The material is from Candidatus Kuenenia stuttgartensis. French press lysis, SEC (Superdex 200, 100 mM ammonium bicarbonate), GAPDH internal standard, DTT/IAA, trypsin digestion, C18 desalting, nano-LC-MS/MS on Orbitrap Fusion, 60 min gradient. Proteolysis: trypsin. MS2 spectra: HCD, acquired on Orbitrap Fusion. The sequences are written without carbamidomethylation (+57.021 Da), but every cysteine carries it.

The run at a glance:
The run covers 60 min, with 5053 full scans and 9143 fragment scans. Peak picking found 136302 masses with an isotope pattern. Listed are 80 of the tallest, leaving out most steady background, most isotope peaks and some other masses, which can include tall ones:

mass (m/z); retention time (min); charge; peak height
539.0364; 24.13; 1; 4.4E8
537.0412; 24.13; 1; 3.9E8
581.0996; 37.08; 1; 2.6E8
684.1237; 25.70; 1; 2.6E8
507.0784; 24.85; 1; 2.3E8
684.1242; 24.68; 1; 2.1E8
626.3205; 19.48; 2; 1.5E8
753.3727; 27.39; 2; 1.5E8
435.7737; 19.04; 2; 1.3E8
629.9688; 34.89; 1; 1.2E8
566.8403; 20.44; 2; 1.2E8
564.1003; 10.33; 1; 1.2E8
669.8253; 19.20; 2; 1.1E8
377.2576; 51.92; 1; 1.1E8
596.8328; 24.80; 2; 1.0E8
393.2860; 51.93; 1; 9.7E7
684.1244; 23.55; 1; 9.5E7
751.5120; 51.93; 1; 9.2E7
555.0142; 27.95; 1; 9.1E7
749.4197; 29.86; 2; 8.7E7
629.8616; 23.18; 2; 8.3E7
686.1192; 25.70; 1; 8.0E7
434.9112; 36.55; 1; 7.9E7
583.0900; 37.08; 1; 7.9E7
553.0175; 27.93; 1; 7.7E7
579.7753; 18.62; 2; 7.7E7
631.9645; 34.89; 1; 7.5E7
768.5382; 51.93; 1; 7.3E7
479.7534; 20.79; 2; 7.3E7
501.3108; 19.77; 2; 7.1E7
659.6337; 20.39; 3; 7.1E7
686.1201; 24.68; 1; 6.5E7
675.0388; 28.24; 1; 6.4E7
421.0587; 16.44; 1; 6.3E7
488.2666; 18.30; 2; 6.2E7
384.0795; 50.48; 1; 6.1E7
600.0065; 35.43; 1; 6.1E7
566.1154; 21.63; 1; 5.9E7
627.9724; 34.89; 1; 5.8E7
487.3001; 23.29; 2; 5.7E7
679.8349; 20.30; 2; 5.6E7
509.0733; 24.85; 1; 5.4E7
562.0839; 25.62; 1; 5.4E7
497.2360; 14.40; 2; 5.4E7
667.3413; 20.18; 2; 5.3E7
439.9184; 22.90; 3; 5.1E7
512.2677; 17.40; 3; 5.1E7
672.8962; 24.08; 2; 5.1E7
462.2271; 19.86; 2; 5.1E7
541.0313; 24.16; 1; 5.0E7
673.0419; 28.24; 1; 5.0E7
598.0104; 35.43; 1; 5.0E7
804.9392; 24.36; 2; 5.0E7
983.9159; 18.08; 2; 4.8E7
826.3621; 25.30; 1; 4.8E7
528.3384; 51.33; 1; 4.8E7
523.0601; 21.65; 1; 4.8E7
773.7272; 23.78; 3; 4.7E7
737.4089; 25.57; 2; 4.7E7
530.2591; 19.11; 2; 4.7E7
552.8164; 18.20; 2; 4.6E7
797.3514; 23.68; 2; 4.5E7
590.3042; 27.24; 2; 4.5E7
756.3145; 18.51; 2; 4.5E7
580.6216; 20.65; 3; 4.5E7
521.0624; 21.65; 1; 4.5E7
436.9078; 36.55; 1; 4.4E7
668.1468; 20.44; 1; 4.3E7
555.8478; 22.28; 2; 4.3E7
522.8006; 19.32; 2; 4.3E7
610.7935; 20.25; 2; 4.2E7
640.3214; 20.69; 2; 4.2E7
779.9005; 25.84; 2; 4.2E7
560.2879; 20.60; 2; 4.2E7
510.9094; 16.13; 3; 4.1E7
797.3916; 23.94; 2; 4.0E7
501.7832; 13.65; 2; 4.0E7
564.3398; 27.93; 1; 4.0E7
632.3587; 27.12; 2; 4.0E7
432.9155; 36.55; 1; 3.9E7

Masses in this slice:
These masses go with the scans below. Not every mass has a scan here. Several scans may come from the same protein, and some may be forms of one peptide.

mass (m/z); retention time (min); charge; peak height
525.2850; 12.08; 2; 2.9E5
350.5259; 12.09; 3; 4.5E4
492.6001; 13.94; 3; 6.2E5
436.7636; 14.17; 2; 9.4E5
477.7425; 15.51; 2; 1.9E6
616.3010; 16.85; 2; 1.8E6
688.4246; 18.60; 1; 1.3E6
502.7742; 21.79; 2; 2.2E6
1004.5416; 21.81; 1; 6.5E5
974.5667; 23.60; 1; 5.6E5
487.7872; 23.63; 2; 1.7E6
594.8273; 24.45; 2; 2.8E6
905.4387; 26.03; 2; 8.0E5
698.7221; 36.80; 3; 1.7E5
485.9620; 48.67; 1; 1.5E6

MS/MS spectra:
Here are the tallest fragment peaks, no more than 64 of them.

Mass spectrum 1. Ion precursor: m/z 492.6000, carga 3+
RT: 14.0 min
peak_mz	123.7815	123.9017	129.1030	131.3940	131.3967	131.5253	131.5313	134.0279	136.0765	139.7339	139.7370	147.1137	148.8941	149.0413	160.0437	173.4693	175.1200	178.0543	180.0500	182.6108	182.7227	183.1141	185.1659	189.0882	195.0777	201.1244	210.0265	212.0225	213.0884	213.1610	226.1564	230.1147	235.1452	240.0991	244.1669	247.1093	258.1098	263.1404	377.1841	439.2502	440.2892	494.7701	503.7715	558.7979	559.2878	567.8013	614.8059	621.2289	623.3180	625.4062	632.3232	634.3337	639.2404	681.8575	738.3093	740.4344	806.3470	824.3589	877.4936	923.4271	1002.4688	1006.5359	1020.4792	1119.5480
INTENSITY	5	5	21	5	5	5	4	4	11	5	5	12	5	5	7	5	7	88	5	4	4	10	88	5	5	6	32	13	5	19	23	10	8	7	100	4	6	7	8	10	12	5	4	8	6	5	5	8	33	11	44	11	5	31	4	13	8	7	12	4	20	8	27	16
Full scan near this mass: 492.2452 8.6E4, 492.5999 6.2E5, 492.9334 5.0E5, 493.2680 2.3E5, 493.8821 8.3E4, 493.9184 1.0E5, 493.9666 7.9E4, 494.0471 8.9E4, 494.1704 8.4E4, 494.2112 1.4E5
Interpreted peaks:
* 147.1137 = y1
* 244.1669 = y2
* 440.2892 = y4
* 625.4062 = y6
* 740.4344 = y7
* 877.4936 = y8
* 439.2502 = y8++
* 1006.5359 = y9
* 503.7715 = y9++
* 567.8013 = y10++
* 632.3232 = y11++
* 681.8575 = y12++
* 213.1610 = b2
* 129.1030 = y1-H2O
* 226.1564 = y2-H2O
* 494.7701 = y9-H2O++
* 558.7979 = y10-H2O++
* 559.2878 = y10-NH3++
* 623.3180 = y11-H2O++
* 185.1659 = a2
* 230.1147 = int. EQ-CO
* 240.0991 = int. EQ-H2O
* 258.1098 = int. EQ
Interpretation: LVEQEHDGKPVPK
Match confidence: very high
Protein: Nicotinate phosphoribosyltransferase (KSMBR1_0846, A0A2C9CF41, Kuenenia stuttgartiensis)

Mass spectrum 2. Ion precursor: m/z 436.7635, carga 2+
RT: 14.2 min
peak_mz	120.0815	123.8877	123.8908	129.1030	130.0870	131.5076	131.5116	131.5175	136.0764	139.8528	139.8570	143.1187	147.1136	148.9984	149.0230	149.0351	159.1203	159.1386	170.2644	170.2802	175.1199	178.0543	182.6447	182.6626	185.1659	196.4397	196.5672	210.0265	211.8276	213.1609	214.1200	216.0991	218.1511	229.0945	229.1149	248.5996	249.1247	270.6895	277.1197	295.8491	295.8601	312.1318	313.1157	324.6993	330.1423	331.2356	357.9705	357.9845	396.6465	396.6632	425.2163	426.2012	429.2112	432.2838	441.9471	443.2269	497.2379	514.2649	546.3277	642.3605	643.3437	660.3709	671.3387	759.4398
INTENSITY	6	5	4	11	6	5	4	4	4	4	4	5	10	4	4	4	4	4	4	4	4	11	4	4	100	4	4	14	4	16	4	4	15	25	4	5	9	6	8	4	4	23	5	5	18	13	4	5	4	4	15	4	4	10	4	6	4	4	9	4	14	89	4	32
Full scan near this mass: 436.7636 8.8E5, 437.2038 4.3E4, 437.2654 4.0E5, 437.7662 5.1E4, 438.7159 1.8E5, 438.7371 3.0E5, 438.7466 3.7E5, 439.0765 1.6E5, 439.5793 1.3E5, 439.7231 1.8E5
Interpreted peaks:
* 147.1136 = y1
* 218.1511 = y2
* 331.2356 = y3
* 432.2838 = y4
* 546.3277 = y5
* 660.3709 = y6
* 759.4398 = y7
* 213.1609 = b2
* 129.1030 = y1-H2O
* 130.0870 = y1-NH3
* 642.3605 = y6-H2O
* 643.3437 = y6-NH3
* 185.1659 = a2
* 214.1200 = int. VN
* 216.0991 = int. NT
* 229.0945 = int. NN
* 312.1318 = int. NNT-H2O
* 330.1423 = int. NNT
* 429.2112 = int. VNNT
* 443.2269 = int. NNTL
Interpretation: LVNNTLAK
Match confidence: very high
Protein: Uncharacterized protein (KSMBR1_2909, Q1PXE2, Kuenenia stuttgartiensis)

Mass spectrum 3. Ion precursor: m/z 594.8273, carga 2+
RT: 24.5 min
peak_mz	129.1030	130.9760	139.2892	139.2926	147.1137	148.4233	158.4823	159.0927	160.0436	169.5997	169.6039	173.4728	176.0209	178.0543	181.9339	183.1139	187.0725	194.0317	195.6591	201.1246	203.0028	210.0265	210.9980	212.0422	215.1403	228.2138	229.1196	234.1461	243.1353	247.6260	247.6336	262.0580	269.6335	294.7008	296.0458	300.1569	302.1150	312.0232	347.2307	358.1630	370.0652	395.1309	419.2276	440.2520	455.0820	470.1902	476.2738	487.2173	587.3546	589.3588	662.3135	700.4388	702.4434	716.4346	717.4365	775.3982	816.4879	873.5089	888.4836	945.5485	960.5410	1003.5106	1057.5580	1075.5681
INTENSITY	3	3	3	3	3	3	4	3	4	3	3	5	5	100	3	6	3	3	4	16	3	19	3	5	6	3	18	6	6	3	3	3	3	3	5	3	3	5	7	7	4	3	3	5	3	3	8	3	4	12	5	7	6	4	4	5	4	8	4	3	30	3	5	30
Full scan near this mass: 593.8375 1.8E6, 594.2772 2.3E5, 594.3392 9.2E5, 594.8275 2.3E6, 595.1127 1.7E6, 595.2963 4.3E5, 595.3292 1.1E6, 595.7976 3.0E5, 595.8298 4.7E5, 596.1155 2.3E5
Interpreted peaks:
* 147.1137 = y1
* 234.1461 = y2
* 347.2307 = y3
* 476.2738 = y4
* 589.3588 = y5
* 702.4434 = y6
* 816.4879 = y7
* 873.5089 = y8
* 960.5410 = y9
* 1075.5681 = y10
* 229.1196 = b2
* 487.2173 = b5
* 129.1030 = y1-H2O
* 1057.5580 = y10-H2O
* 470.1902 = b5-NH3
* 201.1246 = a2
Interpretation: IDSGNLLELSK
Match confidence: very high
Protein: Nicotinate phosphoribosyltransferase (KSMBR1_0846, A0A2C9CF41, Kuenenia stuttgartiensis)

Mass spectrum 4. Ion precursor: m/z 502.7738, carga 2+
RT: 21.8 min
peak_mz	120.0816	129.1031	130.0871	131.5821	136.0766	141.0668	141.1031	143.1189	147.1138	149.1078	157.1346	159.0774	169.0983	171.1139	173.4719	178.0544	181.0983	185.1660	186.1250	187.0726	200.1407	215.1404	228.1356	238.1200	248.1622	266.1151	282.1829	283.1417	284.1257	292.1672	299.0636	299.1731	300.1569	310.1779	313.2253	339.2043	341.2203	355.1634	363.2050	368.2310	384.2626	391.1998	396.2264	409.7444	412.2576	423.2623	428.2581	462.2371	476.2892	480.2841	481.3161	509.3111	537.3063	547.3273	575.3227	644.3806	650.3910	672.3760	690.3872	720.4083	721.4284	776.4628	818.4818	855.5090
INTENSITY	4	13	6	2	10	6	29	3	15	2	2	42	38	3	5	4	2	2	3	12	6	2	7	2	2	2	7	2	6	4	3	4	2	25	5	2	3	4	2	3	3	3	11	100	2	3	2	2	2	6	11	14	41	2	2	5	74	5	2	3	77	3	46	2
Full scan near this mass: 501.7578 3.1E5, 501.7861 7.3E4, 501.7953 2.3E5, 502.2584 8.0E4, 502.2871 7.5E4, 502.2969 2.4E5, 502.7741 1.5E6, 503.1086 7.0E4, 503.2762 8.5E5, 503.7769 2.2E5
Interpreted peaks:
* 147.1138 = y1
* 310.1779 = y2
* 423.2623 = y3
* 480.2841 = y4
* 537.3063 = y5
* 650.3910 = y6
* 721.4284 = y7
* 818.4818 = y8
* 409.7444 = y8++
* 187.0726 = b2
* 284.1257 = b3
* 355.1634 = b4
* 129.1031 = y1-H2O
* 130.0871 = y1-NH3
* 292.1672 = y2-H2O
* 266.1151 = b3-H2O
* 159.0774 = a2
* 141.1031 = int. AP-CO
* 143.1189 = int. LG-CO
* 169.0983 = int. AP
* 171.1139 = int. LG
* 228.1356 = int. LGG
* 282.1829 = int. PAL
* 299.1731 = int. ALGG
* 339.2043 = int. PALG
* 341.2203 = int. LGGI
* 391.1998 = int. GGIY
* 396.2264 = int. PALGG
* 509.3111 = int. PALGGI
* 136.0766 = imm Y
Interpretation: DAPALGGIYK
Match confidence: very high
Protein: Nicotinate phosphoribosyltransferase (KSMBR1_0846, A0A2C9CF41, Kuenenia stuttgartiensis)

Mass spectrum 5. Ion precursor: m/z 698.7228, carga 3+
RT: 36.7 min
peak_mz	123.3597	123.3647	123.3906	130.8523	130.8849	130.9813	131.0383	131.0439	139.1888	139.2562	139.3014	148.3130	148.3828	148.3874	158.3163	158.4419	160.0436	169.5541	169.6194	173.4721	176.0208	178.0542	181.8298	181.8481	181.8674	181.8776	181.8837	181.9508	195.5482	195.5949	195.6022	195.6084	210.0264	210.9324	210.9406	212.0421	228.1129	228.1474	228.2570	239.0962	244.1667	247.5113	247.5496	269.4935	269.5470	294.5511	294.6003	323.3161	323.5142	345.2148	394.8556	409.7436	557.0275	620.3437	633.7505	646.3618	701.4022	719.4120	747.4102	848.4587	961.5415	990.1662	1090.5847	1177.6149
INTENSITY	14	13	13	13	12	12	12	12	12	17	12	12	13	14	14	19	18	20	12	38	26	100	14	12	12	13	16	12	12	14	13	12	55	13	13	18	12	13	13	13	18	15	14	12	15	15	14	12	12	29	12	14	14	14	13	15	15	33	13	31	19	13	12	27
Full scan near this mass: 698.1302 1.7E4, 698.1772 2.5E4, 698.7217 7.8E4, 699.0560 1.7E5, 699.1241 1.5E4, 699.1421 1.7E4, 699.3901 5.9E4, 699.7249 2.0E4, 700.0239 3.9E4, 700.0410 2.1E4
Interpreted peaks:
* 244.1667 = y2
* 345.2148 = y3
* 646.3618 = y6
* 747.4102 = y7
* 848.4587 = y8
* 961.5415 = y9
* 1090.5847 = y10
* 1177.6149 = y11
* 620.3437 = b6
* 719.4120 = b7
* 701.4022 = b7-H2O
Interpretation: QSPPPLVVVSEITTGIMTPK
Match confidence: very high
Protein: Uncharacterized protein (acrA_1, Q1Q0Q1, Kuenenia stuttgartiensis)

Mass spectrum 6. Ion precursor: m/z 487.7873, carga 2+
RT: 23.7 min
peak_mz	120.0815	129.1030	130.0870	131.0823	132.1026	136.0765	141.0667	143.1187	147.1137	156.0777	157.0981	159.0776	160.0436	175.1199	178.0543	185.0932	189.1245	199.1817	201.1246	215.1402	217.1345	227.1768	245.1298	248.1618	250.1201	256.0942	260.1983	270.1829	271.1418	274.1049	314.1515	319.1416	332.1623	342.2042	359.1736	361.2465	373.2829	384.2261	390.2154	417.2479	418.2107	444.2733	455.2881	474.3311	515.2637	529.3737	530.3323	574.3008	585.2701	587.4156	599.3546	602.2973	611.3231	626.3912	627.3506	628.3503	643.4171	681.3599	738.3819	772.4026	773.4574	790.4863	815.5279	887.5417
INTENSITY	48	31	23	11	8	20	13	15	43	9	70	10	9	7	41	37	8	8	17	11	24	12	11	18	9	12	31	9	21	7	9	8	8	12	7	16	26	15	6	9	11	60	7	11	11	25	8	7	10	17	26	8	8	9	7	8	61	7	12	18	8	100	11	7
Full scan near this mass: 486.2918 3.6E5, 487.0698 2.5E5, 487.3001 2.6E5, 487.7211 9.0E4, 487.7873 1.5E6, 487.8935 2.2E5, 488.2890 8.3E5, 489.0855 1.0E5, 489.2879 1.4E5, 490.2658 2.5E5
Interpreted peaks:
* 147.1137 = y1
* 260.1983 = y2
* 373.2829 = y3
* 529.3737 = y5
* 643.4171 = y6
* 790.4863 = y7
* 887.5417 = y8
* 444.2733 = y8++
* 185.0932 = b2
* 332.1623 = b3
* 602.2973 = b6
* 129.1030 = y1-H2O
* 130.0870 = y1-NH3
* 626.3912 = y6-NH3
* 773.4574 = y7-NH3
* 314.1515 = b3-H2O
* 585.2701 = b6-NH3
* 157.0981 = a2
* 574.3008 = a6
* 199.1817 = int. IL-CO
* 217.1345 = int. PF-CO
* 227.1768 = int. IL
* 245.1298 = int. PF
* 270.1829 = int. GVI
* 271.1418 = int. NGV
* 319.1416 = int. FNG
* 359.1736 = int. PFN
* 384.2261 = int. NGVI
* 418.2107 = int. FNGV
* 515.2637 = int. PFNGV
* 628.3503 = int. PFNGVI
* 120.0815 = imm F
Interpretation: SPFNGVILK
Match confidence: very high
Protein: Uncharacterized protein (acrA_1, Q1Q0Q1, Kuenenia stuttgartiensis)
Probably co-isolated: GTDILIITK/2 at m/z 487.30, with b2 159.0776, y2 248.1618, b3 274.1049, y3 361.2465, y4 474.3311, y5 587.4156, y7 815.5279

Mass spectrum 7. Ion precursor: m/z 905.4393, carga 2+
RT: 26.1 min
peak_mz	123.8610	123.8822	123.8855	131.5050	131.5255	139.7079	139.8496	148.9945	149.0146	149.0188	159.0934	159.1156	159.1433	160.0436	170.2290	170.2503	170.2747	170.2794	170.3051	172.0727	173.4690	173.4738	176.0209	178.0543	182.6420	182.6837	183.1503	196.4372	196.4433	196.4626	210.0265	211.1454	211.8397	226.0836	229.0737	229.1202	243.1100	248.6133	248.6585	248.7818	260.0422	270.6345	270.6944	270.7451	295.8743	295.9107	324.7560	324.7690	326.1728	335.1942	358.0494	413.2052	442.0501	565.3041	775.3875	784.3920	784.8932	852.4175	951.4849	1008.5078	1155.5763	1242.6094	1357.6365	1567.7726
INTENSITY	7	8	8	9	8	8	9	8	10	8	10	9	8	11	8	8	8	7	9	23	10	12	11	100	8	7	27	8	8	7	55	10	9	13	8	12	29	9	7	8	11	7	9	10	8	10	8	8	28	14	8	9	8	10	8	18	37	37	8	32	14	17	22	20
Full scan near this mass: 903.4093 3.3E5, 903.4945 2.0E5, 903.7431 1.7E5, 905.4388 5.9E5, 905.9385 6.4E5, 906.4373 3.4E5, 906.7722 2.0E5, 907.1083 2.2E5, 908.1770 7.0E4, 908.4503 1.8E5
Interpreted peaks:
* 335.1942 = y3
* 565.3041 = y5
* 852.4175 = y8
* 951.4849 = y9
* 1008.5078 = y10
* 1155.5763 = y11
* 1242.6094 = y12
* 1357.6365 = y13
* 1567.7726 = y15
* 784.3920 = y15++
* 172.0727 = b2
* 243.1100 = b3
* 775.3875 = y15-H2O++
* 226.0836 = b3-NH3
* 326.1728 = int. PID
* 413.2052 = int. PIDS
Interpretation: NGAPIDSFGVGTEMVTSK
Match confidence: very high
Protein: Nicotinate phosphoribosyltransferase (KSMBR1_0846, A0A2C9CF41, Kuenenia stuttgartiensis)

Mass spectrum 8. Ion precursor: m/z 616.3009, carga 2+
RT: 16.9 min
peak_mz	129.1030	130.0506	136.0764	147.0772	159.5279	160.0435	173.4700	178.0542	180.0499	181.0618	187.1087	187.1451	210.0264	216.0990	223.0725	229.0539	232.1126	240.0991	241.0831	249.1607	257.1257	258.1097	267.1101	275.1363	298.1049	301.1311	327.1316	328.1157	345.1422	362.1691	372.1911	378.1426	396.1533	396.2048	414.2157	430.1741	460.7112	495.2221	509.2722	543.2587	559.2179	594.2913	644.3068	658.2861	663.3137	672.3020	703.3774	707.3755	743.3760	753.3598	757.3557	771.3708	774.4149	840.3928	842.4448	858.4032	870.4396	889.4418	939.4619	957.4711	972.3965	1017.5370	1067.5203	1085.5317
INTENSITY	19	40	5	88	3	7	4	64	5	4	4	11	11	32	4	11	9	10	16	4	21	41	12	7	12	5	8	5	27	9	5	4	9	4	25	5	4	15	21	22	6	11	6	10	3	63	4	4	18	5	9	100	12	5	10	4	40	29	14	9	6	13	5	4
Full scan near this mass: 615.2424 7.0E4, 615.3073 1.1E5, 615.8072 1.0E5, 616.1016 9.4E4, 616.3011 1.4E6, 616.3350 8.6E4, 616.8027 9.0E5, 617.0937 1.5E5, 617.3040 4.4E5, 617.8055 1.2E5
Interpreted peaks:
* 147.0772 = y1
* 275.1363 = y2
* 362.1691 = y3
* 414.2157 = b3
* 543.2587 = b4
* 672.3020 = b5
* 771.3708 = b6
* 870.4396 = b7
* 957.4711 = b8
* 1085.5317 = b9
* 130.0506 = y1-NH3
* 257.1257 = y2-H2O
* 258.1097 = y2-NH3
* 345.1422 = y3-NH3
* 396.2048 = b3-H2O
* 753.3598 = b6-H2O
* 939.4619 = b8-H2O
* 1067.5203 = b9-H2O
* 249.1607 = a2
* 644.3068 = a5
* 743.3760 = a6
* 842.4448 = a7
* 187.1087 = int. VS
* 216.0990 = int. SQ
* 267.1101 = int. HE
* 301.1311 = int. YH
* 378.1426 = int. HEE-H2O
* 396.1533 = int. HEE
* 430.1741 = int. YHE
* 495.2221 = int. HEEV
* 559.2179 = int. YHEE
* 136.0764 = imm Y
Interpretation: LYHEEVVSQQ
Match confidence: very high
Protein: Uncharacterized protein (acrA_1, Q1Q0Q1, Kuenenia stuttgartiensis)

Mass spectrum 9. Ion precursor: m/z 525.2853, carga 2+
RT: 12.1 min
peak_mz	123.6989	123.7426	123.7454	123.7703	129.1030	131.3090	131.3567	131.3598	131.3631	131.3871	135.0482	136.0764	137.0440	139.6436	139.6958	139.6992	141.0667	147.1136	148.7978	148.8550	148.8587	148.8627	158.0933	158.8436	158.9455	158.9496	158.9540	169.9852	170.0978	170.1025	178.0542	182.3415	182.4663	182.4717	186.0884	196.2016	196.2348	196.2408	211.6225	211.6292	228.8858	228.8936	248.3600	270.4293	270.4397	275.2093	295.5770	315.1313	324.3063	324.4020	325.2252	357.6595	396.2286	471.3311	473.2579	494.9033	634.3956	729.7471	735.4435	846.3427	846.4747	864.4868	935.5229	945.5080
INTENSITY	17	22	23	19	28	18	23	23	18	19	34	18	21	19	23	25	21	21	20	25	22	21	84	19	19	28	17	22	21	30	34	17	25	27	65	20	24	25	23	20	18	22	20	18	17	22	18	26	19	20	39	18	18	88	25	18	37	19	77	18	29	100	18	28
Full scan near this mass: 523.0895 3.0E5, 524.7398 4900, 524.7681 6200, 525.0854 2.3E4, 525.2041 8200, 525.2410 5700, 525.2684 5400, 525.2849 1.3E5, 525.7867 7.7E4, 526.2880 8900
Interpreted peaks:
* 147.1136 = y1
* 275.2093 = y2
* 471.3311 = y4
* 634.3956 = y5
* 735.4435 = y6
* 864.4868 = y7
* 935.5229 = y8
* 186.0884 = b2
* 315.1313 = b3
* 129.1030 = y1-H2O
* 846.4747 = y7-H2O
* 158.0933 = a2
* 325.2252 = int. PVK
* 136.0764 = imm Y
Interpretation: NAETYPVKK
Match confidence: very high
Protein: Nicotinate phosphoribosyltransferase (KSMBR1_0846, A0A2C9CF41, Kuenenia stuttgartiensis)

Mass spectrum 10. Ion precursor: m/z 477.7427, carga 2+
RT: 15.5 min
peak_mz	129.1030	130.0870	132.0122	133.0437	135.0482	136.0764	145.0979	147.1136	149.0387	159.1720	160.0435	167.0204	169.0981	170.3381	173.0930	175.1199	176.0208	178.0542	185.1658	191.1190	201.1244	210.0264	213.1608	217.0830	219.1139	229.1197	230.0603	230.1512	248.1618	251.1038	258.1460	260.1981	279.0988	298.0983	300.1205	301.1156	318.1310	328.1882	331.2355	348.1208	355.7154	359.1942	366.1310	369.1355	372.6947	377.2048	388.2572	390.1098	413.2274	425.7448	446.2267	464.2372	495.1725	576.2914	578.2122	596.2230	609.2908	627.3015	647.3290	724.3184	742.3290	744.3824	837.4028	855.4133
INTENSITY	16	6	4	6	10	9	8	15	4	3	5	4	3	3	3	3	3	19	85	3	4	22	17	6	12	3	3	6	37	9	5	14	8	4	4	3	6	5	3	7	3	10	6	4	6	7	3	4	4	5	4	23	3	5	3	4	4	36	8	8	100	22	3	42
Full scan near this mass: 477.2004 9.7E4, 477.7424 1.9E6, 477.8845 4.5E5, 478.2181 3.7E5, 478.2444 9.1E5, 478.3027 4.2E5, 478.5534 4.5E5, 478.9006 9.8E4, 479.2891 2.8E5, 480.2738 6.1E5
Interpreted peaks:
* 147.1136 = y1
* 248.1618 = y2
* 377.2048 = y3
* 464.2372 = y4
* 627.3015 = y5
* 742.3290 = y6
* 855.4133 = y7
* 213.1608 = b2
* 328.1882 = b3
* 129.1030 = y1-H2O
* 130.0870 = y1-NH3
* 230.1512 = y2-H2O
* 359.1942 = y3-H2O
* 446.2267 = y4-H2O
* 609.2908 = y5-H2O
* 724.3184 = y6-H2O
* 837.4028 = y7-H2O
* 185.1658 = a2
* 201.1244 = int. LD-CO
* 217.0830 = int. SE
* 229.1197 = int. LD
* 251.1038 = int. YS
* 279.0988 = int. DY
* 300.1205 = int. SET-H2O
* 318.1310 = int. SET
* 348.1208 = int. DYS-H2O
* 366.1310 = int. DYS
* 495.1725 = int. DYSE
* 136.0764 = imm Y
Interpretation: VLDYSETK
Match confidence: very high
Protein: Uncharacterized protein (acrA_1, Q1Q0Q1, Kuenenia stuttgartiensis)

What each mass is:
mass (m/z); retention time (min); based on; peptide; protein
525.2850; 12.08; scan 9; NAETYPVKK; Nicotinate phosphoribosyltransferase (A0A2C9CF41)
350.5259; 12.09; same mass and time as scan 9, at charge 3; NAETYPVKK; Nicotinate phosphoribosyltransferase (A0A2C9CF41)
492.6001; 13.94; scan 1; LVEQEHDGKPVPK; Nicotinate phosphoribosyltransferase (A0A2C9CF41)
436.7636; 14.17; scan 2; LVNNTLAK; Uncharacterized protein (Q1PXE2)
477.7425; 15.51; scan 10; VLDYSETK; Uncharacterized protein (Q1Q0Q1)
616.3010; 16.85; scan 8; LYHEEVVSQQ; Uncharacterized protein (Q1Q0Q1)
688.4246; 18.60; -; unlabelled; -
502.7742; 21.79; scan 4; DAPALGGIYK; Nicotinate phosphoribosyltransferase (A0A2C9CF41)
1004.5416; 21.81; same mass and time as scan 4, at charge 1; DAPALGGIYK; Nicotinate phosphoribosyltransferase (A0A2C9CF41)
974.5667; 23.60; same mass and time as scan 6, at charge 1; SPFNGVILK; Uncharacterized protein (Q1Q0Q1)
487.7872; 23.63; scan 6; SPFNGVILK; Uncharacterized protein (Q1Q0Q1)
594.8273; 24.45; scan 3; IDSGNLLELSK; Nicotinate phosphoribosyltransferase (A0A2C9CF41)
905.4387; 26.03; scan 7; NGAPIDSFGVGTEMVTSK; Nicotinate phosphoribosyltransferase (A0A2C9CF41)
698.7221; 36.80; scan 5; QSPPPLVVVSEITTGIMTPK; Uncharacterized protein (Q1Q0Q1)
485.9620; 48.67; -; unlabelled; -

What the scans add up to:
- Scans 1, 3, 4, 7 and 9: 5 peptides of Nicotinate phosphoribosyltransferase (KSMBR1_0846, A0A2C9CF41, Kuenenia stuttgartiensis). These scans cover residues 307-317, 350-390 and 473-481 of its 500 residues.
- Scans 5, 6, 8 and 10: 4 peptides of Uncharacterized protein (acrA_1, Q1Q0Q1, Kuenenia stuttgartiensis). These scans cover residues 29-48, 127-136, 173-181 and 314-321 of its 356 residues.